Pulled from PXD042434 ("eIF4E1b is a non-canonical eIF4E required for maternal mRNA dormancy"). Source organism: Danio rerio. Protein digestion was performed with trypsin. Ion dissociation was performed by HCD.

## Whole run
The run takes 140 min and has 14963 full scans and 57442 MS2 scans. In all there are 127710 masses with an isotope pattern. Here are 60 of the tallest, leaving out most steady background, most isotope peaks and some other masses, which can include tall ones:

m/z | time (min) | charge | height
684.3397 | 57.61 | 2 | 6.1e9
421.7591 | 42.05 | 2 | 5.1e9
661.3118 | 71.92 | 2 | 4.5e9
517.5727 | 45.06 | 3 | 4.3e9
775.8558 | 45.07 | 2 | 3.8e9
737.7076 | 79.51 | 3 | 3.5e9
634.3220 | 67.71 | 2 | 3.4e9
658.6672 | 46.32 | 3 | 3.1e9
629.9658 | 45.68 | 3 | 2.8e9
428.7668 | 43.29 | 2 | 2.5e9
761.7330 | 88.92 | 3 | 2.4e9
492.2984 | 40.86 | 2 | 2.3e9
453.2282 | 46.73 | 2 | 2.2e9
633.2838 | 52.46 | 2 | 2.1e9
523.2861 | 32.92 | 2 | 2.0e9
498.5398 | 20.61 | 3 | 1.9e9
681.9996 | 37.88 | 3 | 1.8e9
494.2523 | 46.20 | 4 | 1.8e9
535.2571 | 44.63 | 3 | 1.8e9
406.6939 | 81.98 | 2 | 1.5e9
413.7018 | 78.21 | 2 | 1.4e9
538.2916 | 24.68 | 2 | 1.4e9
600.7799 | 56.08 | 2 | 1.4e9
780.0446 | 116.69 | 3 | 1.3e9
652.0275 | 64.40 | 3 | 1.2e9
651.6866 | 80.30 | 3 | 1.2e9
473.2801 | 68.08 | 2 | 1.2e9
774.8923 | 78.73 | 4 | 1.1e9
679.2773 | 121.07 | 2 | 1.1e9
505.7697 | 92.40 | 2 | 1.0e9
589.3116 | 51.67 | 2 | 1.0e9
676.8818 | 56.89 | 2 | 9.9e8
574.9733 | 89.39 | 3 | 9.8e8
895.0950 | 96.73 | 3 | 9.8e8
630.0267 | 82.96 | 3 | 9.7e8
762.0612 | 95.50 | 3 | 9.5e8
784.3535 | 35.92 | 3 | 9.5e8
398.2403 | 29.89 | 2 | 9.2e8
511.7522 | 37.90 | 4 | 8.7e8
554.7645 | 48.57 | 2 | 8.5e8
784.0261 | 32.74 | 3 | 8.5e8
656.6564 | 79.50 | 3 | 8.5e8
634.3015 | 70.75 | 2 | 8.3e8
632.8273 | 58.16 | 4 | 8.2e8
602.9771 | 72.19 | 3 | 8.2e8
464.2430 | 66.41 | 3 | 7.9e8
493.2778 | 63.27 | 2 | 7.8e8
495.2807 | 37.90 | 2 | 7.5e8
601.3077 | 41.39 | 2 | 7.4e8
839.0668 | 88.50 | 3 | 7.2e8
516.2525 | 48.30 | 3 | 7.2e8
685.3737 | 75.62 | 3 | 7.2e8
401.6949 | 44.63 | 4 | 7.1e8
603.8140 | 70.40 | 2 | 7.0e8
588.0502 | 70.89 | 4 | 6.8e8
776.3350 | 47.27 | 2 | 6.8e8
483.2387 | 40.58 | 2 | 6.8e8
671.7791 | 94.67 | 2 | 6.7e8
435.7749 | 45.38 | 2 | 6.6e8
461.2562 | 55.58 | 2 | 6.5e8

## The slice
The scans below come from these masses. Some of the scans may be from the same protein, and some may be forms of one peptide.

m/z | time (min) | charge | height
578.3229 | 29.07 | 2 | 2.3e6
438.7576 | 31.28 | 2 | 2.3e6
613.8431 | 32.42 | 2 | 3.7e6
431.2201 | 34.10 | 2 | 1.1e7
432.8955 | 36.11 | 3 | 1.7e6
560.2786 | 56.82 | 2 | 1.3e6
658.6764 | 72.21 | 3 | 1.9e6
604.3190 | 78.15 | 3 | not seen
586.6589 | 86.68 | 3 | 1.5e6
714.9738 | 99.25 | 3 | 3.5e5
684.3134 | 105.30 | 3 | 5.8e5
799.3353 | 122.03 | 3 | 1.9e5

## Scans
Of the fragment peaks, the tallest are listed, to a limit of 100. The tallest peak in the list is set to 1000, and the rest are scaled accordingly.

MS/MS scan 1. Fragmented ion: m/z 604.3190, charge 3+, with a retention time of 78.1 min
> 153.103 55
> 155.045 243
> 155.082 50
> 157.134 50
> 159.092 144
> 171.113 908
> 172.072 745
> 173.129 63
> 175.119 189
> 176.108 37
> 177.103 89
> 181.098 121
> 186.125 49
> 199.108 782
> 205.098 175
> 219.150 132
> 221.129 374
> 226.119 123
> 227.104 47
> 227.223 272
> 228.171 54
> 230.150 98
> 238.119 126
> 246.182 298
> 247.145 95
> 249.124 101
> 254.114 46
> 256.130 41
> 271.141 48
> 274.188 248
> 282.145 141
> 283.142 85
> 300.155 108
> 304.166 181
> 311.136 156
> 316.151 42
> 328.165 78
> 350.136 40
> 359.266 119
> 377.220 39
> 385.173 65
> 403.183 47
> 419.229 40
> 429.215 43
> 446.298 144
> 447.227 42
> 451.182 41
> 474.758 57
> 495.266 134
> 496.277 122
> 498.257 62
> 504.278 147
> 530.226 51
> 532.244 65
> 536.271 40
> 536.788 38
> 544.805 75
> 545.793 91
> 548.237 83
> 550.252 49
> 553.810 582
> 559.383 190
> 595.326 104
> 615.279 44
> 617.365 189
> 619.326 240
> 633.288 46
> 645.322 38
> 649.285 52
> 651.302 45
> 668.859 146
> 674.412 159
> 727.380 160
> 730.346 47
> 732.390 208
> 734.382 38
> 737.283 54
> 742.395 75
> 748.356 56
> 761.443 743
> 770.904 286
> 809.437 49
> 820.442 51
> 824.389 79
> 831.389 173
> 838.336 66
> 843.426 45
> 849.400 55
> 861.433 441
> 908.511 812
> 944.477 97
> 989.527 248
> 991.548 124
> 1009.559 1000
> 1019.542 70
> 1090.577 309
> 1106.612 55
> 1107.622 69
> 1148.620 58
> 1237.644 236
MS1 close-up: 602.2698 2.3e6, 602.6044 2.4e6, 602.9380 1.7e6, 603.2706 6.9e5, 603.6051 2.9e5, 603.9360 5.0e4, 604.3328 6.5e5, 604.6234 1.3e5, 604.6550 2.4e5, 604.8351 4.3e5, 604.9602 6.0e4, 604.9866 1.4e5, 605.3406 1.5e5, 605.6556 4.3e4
Explained peaks:
175.12 y1 +R
274.19 y2 +V
504.28 y4 +TE
617.37 y5 +L
732.39 y6 +D
861.43 y7 +E
989.53 y8 +K
495.27 y8^2
1090.58 y9 +T
545.79 y9^2
1237.64 y10 +F
619.33 y10^2
668.86 y11^2 +V
742.40 y12^2 +F
770.90 y13^2 +G
820.44 y14^2 +V
172.07 b2 +GN
271.14 b3 +V
328.17 b4 +G
843.43 y7-H2O
536.79 y9-H2O^2
155.05 b2-NH3
254.11 b3-NH3
311.14 b4-NH3
304.17 VGF internal
377.22 FTK internal
Rank 1: GNVGFVFTKEDLTEVR
P(correct): 0.99
Source protein: Large ribosomal subunit protein uL10 (rplp0, Q9PV90)

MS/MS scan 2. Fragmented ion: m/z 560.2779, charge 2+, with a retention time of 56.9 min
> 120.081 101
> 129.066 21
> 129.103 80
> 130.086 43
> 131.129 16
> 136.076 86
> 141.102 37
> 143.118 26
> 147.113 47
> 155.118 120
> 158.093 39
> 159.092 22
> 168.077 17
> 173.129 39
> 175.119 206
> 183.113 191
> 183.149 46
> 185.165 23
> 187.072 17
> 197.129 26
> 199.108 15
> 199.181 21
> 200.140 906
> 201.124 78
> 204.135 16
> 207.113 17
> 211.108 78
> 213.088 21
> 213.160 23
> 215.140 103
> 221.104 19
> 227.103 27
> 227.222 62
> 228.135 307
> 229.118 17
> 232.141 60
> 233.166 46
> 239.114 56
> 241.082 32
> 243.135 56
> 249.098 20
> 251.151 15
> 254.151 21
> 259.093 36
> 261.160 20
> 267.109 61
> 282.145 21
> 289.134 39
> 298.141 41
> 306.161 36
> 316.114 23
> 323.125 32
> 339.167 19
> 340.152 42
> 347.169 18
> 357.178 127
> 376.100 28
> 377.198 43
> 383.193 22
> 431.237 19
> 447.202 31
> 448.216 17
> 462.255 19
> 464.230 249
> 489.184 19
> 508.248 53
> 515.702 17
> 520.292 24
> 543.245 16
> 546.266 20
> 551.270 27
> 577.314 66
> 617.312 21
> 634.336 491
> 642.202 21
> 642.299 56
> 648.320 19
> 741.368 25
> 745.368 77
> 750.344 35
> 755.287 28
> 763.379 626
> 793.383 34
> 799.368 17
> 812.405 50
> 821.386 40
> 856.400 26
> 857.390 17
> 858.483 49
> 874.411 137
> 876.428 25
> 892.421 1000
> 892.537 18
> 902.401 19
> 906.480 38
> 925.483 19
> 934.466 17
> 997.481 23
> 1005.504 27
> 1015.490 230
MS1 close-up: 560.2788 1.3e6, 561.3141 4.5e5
Explained peaks:
175.12 y1 +R
306.16 y2 +M
377.20 y3 +A
464.23 y4 +S
577.31 y5 +I
634.34 y6 +G
763.38 y7 +E
892.42 y8 +E
1005.50 y9 +L
228.14 b2 +NL
357.18 b3 +E
543.25 b5 +EG
158.09 y1-NH3
289.13 y2-NH3
447.20 y4-NH3
617.31 y6-NH3
745.37 y7-H2O
874.41 y8-H2O
211.11 b2-NH3
339.17 b3-H2O
340.15 b3-NH3
200.14 a2
551.27 prec-H2O^2
173.13 IS-CO internal
183.11 IS-H2O internal
187.07 EG internal
201.12 IS internal
215.14 LE-CO internal
241.08 EE-H2O internal
243.14 LE internal
259.09 EE internal
316.11 EEG internal
Rank 1: NLEEGISAMR
P(correct): 0.99
Source protein: Collagen alpha-2(VI) chain (col6a2, A0A8M9PVL2)

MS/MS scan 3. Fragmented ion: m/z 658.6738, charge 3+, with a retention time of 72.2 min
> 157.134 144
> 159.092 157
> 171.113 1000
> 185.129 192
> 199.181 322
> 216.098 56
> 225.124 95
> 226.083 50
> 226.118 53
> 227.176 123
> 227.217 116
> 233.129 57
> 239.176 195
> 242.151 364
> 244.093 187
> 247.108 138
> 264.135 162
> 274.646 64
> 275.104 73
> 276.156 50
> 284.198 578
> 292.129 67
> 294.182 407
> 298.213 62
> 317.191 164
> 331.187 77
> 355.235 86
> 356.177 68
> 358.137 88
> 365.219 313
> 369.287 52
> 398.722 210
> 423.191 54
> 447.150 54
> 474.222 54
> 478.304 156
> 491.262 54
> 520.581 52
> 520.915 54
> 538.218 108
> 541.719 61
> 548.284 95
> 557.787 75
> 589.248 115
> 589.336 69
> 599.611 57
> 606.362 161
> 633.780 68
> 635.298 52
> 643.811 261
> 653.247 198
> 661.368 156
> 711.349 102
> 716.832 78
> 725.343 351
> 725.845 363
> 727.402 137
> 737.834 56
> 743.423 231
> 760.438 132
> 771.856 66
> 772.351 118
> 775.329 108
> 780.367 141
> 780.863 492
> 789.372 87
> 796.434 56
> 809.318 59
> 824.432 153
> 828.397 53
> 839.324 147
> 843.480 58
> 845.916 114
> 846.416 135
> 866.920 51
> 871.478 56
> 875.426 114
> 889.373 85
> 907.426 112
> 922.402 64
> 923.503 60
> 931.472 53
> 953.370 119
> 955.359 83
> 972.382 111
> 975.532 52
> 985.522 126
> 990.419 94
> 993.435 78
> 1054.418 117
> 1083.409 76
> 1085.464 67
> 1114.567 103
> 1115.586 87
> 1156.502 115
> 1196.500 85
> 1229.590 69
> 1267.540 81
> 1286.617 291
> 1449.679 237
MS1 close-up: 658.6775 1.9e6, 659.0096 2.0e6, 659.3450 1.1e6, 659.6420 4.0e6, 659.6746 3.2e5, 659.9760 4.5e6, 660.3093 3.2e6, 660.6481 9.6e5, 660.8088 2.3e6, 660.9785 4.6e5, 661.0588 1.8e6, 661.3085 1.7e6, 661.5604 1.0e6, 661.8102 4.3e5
Explained peaks:
294.18 y2 +FK
365.22 y3 +A
478.30 y4 +L
606.36 y5 +Q
743.42 y6 +H
871.48 y7 +Q
985.52 y8 +N
1114.57 y9 +E
557.79 y9^2
1229.59 y10 +D
1286.62 y11 +G
643.81 y11^2
1449.68 y12 +Y
725.34 y12^2
789.37 y13^2 +Q
845.92 y14^2 +L
171.11 b2 +VA
284.20 b3 +L
589.34 y5-NH3
635.30 y11-NH3^2
716.83 y12-NH3^2
780.37 y13-H2O^2
780.86 y13-NH3^2
157.13 AL-CO internal
185.13 AL internal
199.18 LL-CO internal
216.10 EN-CO internal
226.08 EN-H2O internal
227.18 LL internal
242.15 LQ internal
244.09 EN internal
264.14 QY-CO internal
292.13 QY internal
298.21 ALL internal
355.24 LLQ internal
725.85 y12^2 M+1
846.42 y14^2 M+1
Rank 1: VALLQYGDENQHQLAFK
P(correct): 0.99
Source protein: Collagen alpha-2(VI) chain (col6a2, A0A8M9PVL2)

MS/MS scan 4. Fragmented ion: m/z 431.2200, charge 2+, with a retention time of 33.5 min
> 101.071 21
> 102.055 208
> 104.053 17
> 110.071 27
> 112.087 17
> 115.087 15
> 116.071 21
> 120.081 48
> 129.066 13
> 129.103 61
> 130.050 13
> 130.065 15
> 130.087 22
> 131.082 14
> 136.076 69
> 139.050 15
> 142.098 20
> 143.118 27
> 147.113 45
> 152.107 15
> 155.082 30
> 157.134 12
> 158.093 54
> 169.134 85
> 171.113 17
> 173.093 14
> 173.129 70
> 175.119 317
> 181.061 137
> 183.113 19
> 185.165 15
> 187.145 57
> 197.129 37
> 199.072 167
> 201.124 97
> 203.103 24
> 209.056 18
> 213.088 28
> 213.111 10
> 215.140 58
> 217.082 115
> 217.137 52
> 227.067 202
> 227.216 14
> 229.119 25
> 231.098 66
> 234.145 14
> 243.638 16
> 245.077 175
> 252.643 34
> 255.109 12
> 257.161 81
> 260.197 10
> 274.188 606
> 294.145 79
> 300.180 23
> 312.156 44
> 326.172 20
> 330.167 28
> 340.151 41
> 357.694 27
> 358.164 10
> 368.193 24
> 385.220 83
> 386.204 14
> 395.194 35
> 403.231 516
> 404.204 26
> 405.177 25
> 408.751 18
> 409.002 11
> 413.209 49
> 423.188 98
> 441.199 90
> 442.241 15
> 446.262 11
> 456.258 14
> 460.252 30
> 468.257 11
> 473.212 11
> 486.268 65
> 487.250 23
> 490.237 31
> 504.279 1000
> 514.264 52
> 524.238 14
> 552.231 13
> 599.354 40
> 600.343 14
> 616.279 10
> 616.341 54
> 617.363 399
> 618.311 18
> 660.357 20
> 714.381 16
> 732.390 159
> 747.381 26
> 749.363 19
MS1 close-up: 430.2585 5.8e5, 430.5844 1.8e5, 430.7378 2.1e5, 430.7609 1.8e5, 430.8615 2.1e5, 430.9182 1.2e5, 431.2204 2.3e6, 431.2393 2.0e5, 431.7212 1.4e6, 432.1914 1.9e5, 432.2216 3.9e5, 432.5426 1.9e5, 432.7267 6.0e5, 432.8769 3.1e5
Against scan 1, this peptide measures about 949.51 Da lighter. Shared peaks include that scan's y1, y2, y4, y5 and y6.
Explained peaks:
175.12 y1 +R
274.19 y2 +V
403.23 y3 +E
504.28 y4 +T
252.64 y4^2
617.36 y5 +L
732.39 y6 +D
245.08 b2 +ED
358.16 b3 +L
158.09 y1-NH3
257.16 y2-NH3
385.22 y3-H2O
386.20 y3-NH3
486.27 y4-H2O
487.25 y4-NH3
243.64 y4-H2O^2
599.35 y5-H2O
300.18 y5-H2O^2
714.38 y6-H2O
357.69 y6-H2O^2
227.07 b2-H2O
340.15 b3-H2O
441.20 b4-H2O
102.06 a1
217.08 a2
330.17 a3
187.15 LT-CO internal
197.13 LT-H2O internal
201.12 DL-CO internal
203.10 TE-CO internal
213.09 TE-H2O internal
215.14 LT internal
229.12 DL internal
231.10 TE internal
112.09 imm R-NH3
Rank 1: EDLTEVR
P(correct): 0.99
Source protein: Large ribosomal subunit protein uL10 (rplp0, Q9PV90)

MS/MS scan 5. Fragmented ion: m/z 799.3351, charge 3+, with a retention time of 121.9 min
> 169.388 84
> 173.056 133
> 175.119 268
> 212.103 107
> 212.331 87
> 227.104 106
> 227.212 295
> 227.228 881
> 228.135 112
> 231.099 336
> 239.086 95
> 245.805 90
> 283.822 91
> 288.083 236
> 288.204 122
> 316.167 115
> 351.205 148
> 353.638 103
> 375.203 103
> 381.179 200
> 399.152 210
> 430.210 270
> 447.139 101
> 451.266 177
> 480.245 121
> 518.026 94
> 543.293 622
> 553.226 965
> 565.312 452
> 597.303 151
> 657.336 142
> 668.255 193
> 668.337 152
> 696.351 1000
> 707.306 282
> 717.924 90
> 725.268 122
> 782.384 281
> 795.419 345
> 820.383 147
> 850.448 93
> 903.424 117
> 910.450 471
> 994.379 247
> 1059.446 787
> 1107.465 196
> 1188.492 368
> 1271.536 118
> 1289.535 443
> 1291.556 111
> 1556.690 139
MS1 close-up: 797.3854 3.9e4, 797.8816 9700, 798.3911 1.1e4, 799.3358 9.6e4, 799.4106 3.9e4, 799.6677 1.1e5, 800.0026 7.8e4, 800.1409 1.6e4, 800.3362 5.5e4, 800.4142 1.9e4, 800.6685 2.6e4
Explained peaks:
175.12 y1 +R
288.20 y2 +I
451.27 y3 +Y
565.31 y4 +N
696.35 y5 +M
795.42 y6 +V
910.45 y7 +D
1059.45 y8 +C[+45.9877]
1188.49 y9 +E
1289.54 y10 +T
1556.69 y13 +PGL
173.06 b2 +DG
288.08 b3 +D
668.26 b7
725.27 b8 +G
994.38 b11 +DPG
1107.47 b12 +L
1271.54 y10-H2O
227.10 PE internal
231.10 TE internal
381.18 PGPE internal
399.15 PEGD internal
553.23 PGPEGD internal
Rank 1: DGDPGPEGDPGLTEC[+45.9877]DVMNYIR
P(correct): 0.90
Source protein: Collagen alpha-2(VI) chain (col6a2, A0A8M9PVL2)

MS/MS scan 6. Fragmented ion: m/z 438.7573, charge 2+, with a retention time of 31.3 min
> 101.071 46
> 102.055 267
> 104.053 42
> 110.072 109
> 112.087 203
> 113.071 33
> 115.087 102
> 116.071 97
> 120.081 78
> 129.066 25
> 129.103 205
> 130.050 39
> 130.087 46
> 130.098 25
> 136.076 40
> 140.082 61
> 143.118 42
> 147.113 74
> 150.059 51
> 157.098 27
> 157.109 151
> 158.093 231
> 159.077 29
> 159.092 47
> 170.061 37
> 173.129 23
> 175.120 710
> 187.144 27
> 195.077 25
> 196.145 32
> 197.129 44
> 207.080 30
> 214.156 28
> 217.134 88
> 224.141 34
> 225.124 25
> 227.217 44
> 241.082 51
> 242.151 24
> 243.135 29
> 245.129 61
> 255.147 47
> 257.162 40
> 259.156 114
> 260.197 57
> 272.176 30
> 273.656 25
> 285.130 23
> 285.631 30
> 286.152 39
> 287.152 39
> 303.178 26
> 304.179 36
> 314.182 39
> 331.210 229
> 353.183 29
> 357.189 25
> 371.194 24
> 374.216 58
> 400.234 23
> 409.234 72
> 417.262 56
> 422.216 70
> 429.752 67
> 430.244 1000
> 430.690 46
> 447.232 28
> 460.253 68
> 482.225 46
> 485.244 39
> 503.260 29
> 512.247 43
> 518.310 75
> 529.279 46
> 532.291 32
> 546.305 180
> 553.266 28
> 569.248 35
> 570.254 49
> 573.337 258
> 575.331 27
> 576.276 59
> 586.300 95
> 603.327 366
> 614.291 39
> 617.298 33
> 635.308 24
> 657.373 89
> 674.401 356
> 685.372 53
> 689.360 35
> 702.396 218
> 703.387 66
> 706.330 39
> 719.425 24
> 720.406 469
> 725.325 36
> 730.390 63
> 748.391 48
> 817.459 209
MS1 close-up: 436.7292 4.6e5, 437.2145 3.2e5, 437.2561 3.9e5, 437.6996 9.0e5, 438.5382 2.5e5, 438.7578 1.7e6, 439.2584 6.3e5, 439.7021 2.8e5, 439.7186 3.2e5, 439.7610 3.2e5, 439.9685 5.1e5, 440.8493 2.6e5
Explained peaks:
175.12 y1 +R
331.21 y3 +GV
460.25 y4 +E
573.34 y5 +L
720.41 y6 +F
304.18 b2 +RF
417.26 b3 +L
546.31 b4 +E
273.66 b4^2
603.33 b5 +G
702.40 b6 +V
157.11 y1-H2O
158.09 y1-NH3
257.16 y2-NH3
314.18 y3-NH3
287.15 b2-NH3
400.23 b3-NH3
529.28 b4-NH3
586.30 b5-NH3
685.37 b6-NH3
518.31 a4
575.33 a5
674.40 a6
429.75 prec-H2O^2
430.24 prec-NH3^2
129.10 GV-CO internal
157.10 GV internal
225.12 LE-H2O internal
243.14 LE internal
102.06 imm E
112.09 imm R-NH3
120.08 imm F
Rank 1: RFLEGVR
P(correct): 0.99
Source protein: a variant or close relative of Large ribosomal subunit protein uL10 (rplp0, Q9PV90)

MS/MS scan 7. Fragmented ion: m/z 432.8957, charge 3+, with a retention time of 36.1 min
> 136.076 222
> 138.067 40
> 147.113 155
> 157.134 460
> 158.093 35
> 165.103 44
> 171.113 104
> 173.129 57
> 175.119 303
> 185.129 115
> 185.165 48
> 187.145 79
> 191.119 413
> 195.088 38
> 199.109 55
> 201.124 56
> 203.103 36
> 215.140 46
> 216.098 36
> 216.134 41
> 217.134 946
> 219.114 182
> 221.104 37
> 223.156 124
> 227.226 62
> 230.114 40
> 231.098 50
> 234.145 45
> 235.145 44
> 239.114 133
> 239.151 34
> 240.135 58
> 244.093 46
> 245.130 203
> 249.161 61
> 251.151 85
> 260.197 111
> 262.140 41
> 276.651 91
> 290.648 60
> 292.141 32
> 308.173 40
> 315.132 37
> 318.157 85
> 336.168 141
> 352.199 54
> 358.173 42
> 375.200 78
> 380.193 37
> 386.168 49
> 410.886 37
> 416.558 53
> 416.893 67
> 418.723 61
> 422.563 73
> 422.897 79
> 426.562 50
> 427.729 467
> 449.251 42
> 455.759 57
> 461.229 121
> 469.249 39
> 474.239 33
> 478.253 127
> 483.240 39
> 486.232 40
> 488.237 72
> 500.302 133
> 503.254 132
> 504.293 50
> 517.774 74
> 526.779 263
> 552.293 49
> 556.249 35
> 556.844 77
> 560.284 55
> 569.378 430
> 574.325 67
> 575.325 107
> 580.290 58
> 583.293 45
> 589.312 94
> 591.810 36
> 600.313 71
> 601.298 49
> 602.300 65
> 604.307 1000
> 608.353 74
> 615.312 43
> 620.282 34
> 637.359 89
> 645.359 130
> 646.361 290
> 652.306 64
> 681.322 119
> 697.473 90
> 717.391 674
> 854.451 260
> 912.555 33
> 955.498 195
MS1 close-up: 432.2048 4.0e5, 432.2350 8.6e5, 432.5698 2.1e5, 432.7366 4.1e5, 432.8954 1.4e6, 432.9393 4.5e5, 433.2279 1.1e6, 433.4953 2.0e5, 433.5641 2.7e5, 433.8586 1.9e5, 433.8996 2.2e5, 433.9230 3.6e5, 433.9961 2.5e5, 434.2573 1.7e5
Explained peaks: -
Rank 1: unassigned

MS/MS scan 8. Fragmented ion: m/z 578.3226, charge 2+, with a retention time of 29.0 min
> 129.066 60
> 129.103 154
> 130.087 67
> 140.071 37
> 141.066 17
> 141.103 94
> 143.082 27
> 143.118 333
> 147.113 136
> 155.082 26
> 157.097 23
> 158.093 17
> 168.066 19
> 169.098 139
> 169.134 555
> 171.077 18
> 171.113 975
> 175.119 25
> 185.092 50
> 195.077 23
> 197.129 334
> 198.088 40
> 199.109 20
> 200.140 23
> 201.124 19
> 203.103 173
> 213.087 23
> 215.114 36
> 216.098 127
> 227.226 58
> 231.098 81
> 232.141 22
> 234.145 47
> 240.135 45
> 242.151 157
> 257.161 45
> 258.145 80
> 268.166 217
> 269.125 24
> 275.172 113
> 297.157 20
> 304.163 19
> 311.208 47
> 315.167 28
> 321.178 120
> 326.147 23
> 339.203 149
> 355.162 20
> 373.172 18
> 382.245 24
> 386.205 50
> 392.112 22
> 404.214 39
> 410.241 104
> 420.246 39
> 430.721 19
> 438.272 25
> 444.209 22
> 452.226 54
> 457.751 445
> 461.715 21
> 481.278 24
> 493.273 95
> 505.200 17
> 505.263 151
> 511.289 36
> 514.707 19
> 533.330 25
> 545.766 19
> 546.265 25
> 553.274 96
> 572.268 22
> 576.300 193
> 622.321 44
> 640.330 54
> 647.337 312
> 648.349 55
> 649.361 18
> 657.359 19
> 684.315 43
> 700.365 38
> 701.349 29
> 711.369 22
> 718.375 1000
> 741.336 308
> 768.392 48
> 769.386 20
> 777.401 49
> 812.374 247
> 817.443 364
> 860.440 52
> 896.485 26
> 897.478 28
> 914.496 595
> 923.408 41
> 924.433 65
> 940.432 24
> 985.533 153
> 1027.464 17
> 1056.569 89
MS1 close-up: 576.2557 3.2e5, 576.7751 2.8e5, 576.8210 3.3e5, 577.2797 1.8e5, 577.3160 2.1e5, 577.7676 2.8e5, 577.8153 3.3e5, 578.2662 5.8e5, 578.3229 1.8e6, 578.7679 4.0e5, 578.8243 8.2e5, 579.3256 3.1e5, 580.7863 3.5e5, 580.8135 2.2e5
Explained peaks:
147.11 y1 +K
275.17 y2 +Q
404.21 y3 +E
505.26 y4 +T
576.30 y5 +A
647.34 y6 +A
718.38 y7 +A
817.44 y8 +V
914.50 y9 +P
457.75 y9^2
985.53 y10 +A
493.27 y10^2
1056.57 y11 +A
171.11 b2 +VA
242.15 b3 +A
339.20 b4 +P
438.27 b5 +V
129.10 y1-H2O
130.09 y1-NH3
257.16 y2-H2O
258.15 y2-NH3
386.21 y3-H2O
315.17 y6-H2O^2
700.37 y7-H2O
701.35 y7-NH3
896.49 y9-H2O
143.12 a2
311.21 a4
141.10 AP-CO internal
143.08 AA internal
169.10 AP internal
169.13 PV-CO internal
197.13 PV internal
203.10 TE-CO internal
213.09 TE-H2O internal
231.10 TE internal
240.14 AAP internal
268.17 APV internal
373.17 AATE internal
410.24 PVAAA internal
511.29 PVAAAT internal
Rank 1: VAAPVAAATEQK
P(correct): 0.99
Source protein: Large ribosomal subunit protein uL10 (rplp0, Q9PV90)

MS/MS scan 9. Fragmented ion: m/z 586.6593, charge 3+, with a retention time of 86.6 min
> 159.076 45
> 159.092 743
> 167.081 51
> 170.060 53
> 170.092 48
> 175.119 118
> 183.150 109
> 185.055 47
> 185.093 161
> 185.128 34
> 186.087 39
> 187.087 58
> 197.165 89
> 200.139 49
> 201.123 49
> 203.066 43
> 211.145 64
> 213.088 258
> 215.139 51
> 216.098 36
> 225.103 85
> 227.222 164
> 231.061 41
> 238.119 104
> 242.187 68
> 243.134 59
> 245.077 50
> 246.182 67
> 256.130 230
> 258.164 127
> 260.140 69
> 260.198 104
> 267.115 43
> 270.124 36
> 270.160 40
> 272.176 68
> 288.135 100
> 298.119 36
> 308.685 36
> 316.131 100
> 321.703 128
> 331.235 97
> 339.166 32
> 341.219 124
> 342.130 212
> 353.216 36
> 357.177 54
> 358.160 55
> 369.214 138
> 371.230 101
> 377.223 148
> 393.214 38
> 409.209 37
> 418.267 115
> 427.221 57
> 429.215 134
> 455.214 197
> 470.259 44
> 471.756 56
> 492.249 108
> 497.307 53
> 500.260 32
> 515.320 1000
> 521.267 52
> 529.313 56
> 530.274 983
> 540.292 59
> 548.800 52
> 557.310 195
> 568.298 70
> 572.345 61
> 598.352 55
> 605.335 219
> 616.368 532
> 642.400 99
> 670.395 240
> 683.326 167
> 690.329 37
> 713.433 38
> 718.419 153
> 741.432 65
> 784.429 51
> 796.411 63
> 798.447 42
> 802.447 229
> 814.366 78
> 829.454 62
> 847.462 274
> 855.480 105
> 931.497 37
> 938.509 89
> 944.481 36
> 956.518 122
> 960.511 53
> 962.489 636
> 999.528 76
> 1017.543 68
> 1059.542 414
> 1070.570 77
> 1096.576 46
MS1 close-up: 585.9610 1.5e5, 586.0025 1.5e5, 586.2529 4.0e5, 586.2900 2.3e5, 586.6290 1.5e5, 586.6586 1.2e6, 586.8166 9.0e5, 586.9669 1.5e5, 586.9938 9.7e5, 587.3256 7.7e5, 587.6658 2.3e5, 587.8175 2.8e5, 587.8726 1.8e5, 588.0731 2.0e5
Explained peaks:
260.20 y2 +LK
331.24 y3 +A
418.27 y4 +S
515.32 y5 +P
258.16 y5^2
616.37 y6 +T
308.69 y6^2
802.45 y7 +W
960.51 y9 +GT
1017.54 y10 +G
242.19 b2 +KL
371.23 b3 +E
557.31 b4 +W
670.40 b5 +I
741.43 b6 +A
798.45 b7 +G
855.48 b8 +G
956.52 b9 +T
201.12 y4-NH3^2
497.31 y5-H2O
598.35 y6-H2O
393.21 y7-NH3^2
471.76 y9-H2O^2
999.53 y10-H2O
1070.57 y11-H2O
353.22 b3-H2O
938.51 b9-H2O
529.31 a4
642.40 a5
713.43 a6
186.09 AGG internal
216.10 GGT internal
238.12 PSA-H2O internal
256.13 PSA internal
357.18 TPSA internal
369.21 PSAL internal
429.22 LEW internal
159.09 imm W
Rank 1: KLEWIAGGTWTPSALK
P(correct): 0.99
Source protein: Collagen alpha-2(VI) chain (col6a2, A0A8M9PVL2)
Further peaks fit a co-eluting peptide: IPDEIIDMVK (2+), giving b2 211.15, y2 246.18, y3 377.22, b4 455.21, y4 492.25, b5 568.30, y5 605.34, y6 718.42, b7 796.41, y7 847.46, y8 962.49, y9 1059.54

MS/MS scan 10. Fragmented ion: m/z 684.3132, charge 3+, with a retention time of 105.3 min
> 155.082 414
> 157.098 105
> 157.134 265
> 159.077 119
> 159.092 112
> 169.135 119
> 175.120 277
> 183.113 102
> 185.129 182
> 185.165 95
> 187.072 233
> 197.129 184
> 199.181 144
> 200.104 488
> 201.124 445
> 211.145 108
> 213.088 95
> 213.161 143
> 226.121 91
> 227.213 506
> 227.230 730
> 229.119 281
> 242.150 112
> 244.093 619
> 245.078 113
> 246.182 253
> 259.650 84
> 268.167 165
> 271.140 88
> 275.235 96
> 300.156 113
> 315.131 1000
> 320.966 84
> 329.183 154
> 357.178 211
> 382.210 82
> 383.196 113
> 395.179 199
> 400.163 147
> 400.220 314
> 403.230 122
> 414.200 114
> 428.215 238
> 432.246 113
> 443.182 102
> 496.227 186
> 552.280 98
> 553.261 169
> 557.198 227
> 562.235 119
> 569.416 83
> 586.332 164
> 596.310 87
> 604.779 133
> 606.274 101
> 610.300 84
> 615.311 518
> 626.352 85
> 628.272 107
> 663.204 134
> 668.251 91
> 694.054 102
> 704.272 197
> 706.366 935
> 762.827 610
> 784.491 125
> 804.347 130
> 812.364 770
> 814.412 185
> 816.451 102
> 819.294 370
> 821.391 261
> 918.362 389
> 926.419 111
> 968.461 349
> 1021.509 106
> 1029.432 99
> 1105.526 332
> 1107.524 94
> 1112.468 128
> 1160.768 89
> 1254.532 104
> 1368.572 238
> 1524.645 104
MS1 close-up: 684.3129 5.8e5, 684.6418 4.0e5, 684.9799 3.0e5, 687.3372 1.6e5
Explained peaks:
246.18 y2 +VK
395.18 y3 +C[+45.9877]
496.23 y4 +T
706.37 y6 +PL
821.39 y7 +D
968.46 y8 +F
1105.53 y9 +H
553.26 y9^2
1368.57 y11 +NC[+45.9877]
1524.65 y13 +GV
762.83 y13^2
812.36 y14^2 +V
926.42 y16^2 +DI
200.10 b3 +AGA
315.13 b4 +D
428.22 b5 +I
400.22 a5
244.09 GAD internal
271.14 GVN internal
300.16 ADI internal
357.18 GADI internal
400.16 HFD internal
Rank 1: AGADIVGVNC[+45.9877]HFDPLTC[+45.9877]VK
P(correct): 0.90
Source protein: Betaine--homocysteine S-methyltransferase 1 (bhmt, Q32LQ4)

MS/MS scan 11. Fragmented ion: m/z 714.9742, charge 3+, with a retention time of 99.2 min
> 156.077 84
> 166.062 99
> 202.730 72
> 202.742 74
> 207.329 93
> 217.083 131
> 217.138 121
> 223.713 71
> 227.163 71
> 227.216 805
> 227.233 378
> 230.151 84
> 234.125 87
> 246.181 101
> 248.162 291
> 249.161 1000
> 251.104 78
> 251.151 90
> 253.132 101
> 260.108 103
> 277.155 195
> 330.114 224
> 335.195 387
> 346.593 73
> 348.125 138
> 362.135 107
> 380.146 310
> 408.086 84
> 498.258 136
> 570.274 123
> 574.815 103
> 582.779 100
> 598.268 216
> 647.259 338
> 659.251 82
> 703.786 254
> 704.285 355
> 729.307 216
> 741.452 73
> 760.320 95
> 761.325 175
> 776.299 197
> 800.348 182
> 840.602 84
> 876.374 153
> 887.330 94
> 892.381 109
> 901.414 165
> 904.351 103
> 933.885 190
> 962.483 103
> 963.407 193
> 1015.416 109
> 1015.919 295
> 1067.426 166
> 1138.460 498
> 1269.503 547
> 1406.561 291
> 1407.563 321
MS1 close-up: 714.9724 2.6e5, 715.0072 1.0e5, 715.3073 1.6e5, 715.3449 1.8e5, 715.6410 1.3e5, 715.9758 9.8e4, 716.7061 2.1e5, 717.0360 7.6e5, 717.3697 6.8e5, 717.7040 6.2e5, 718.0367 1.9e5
Explained peaks:
248.16 y2 +TK
335.20 y3 +S
498.26 y4 +Y
647.26 y5 +C[+45.9877]
776.30 y6 +E
904.35 y7 +Q
1067.43 y8 +Y
1138.46 y9 +A
1269.50 y10 +M
1406.56 y11 +H
703.79 y11^2
760.32 y12^2 +L
876.37 y14^2 +TM
933.89 y15^2 +D
1015.42 y16^2 +Y
277.16 b2 +IY
230.15 y2-H2O
887.33 y7-NH3
249.16 a2
217.08 DT internal
251.10 YS internal
251.15 LH internal
330.11 DTM-H2O internal
348.13 DTM internal
362.14 YDT-H2O internal
380.15 YDT internal
704.29 y11^2 M+1
1407.56 y11 M+1
Rank 1: IYDTMLHMAYQEC[+45.9877]YSTK
P(correct): 0.90
Source protein: Collagen alpha-2(VI) chain (col6a2, A0A8M9PVL2)

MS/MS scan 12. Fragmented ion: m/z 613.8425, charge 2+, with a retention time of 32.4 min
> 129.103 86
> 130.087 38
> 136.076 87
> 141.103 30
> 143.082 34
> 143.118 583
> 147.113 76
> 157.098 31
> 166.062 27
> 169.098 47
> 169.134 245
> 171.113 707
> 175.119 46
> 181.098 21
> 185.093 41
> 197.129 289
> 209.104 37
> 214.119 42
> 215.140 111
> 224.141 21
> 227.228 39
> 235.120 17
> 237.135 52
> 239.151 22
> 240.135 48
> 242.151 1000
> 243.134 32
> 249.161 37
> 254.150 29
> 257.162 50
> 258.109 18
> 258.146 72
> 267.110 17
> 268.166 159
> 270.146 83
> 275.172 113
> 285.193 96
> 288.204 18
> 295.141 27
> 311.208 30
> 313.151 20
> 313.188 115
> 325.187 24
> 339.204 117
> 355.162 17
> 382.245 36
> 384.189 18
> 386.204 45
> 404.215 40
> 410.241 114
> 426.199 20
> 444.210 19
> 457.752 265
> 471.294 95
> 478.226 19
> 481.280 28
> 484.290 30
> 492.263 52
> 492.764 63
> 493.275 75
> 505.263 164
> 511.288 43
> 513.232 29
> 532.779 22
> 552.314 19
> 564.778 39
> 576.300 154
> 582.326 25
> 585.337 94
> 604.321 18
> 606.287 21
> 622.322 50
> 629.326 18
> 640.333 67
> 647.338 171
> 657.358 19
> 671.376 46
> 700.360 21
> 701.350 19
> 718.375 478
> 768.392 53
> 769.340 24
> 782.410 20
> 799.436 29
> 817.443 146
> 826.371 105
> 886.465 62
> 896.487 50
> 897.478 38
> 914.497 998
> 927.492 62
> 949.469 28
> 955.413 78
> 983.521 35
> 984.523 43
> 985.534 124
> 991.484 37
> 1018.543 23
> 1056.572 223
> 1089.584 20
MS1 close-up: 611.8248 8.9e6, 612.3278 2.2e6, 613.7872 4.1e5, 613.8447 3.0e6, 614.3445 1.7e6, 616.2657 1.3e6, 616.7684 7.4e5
Against scan 8, the neutral mass is about 71.04 Da heavier. The peaks in common include that scan's y6, y7, y8, y9, y9^2, y10, y10^2 and y11. Shifted by that mass: scan 8's b2 to 242.15 (b3 here), b3 to 313.19 (b4 here), b4 to 410.24 (b5 here).
Explained peaks:
147.11 y1 +K
275.17 y2 +Q
404.22 y3 +E
505.26 y4 +T
576.30 y5 +A
647.34 y6 +A
718.38 y7 +A
817.44 y8 +V
914.50 y9 +P
457.75 y9^2
985.53 y10 +A
493.28 y10^2
1056.57 y11 +A
171.11 b2 +AV
242.15 b3 +A
313.19 b4 +A
410.24 b5 +P
129.10 y1-H2O
130.09 y1-NH3
257.16 y2-H2O
258.15 y2-NH3
386.20 y3-H2O
629.33 y6-H2O
700.36 y7-H2O
701.35 y7-NH3
799.44 y8-H2O
896.49 y9-H2O
897.48 y9-NH3
224.14 b3-H2O
143.12 a2
285.19 a4
382.25 a5
141.10 AP-CO internal
143.08 AA internal
169.10 AP internal
169.13 PV-CO internal
197.13 PV internal
214.12 AAA internal
240.14 AAP internal
258.11 EQ internal
268.17 APV internal
339.20 VAAP internal
511.29 PVAAAT internal
Rank 1: AVAAPVAAATEQK
P(correct): 0.99
Source protein: Large ribosomal subunit protein uL10 (rplp0, Q9PV90)

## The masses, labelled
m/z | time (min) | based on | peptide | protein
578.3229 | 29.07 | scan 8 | VAAPVAAATEQK | rplp0
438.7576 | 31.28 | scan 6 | RFLEGVR | a variant or close relative of rplp0
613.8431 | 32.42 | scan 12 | AVAAPVAAATEQK | rplp0
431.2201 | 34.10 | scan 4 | EDLTEVR | rplp0
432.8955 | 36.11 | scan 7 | unassigned | -
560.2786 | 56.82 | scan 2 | NLEEGISAMR | col6a2
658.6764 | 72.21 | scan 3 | VALLQYGDENQHQLAFK | col6a2
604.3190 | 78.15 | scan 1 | GNVGFVFTKEDLTEVR | rplp0
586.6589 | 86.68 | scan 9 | KLEWIAGGTWTPSALK | col6a2
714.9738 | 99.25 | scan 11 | IYDTMLHMAYQEC[+45.9877]YSTK | col6a2
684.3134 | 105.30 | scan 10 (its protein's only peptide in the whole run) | AGADIVGVNC[+45.9877]HFDPLTC[+45.9877]VK | bhmt (rests on one peptide)
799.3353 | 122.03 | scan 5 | DGDPGPEGDPGLTEC[+45.9877]DVMNYIR | col6a2

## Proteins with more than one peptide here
- Scans 1, 4, 6, 8 and 12: 5 peptides of Large ribosomal subunit protein uL10 (rplp0, Q9PV90) or of its close relatives.
- Scans 2, 3, 5, 9 and 11: 5 peptides of Collagen alpha-2(VI) chain (col6a2, A0A8M9PVL2). These scans cover residues 303-319, 647-668, 762-777, 947-963 and 1027-1036 of its 1090 residues.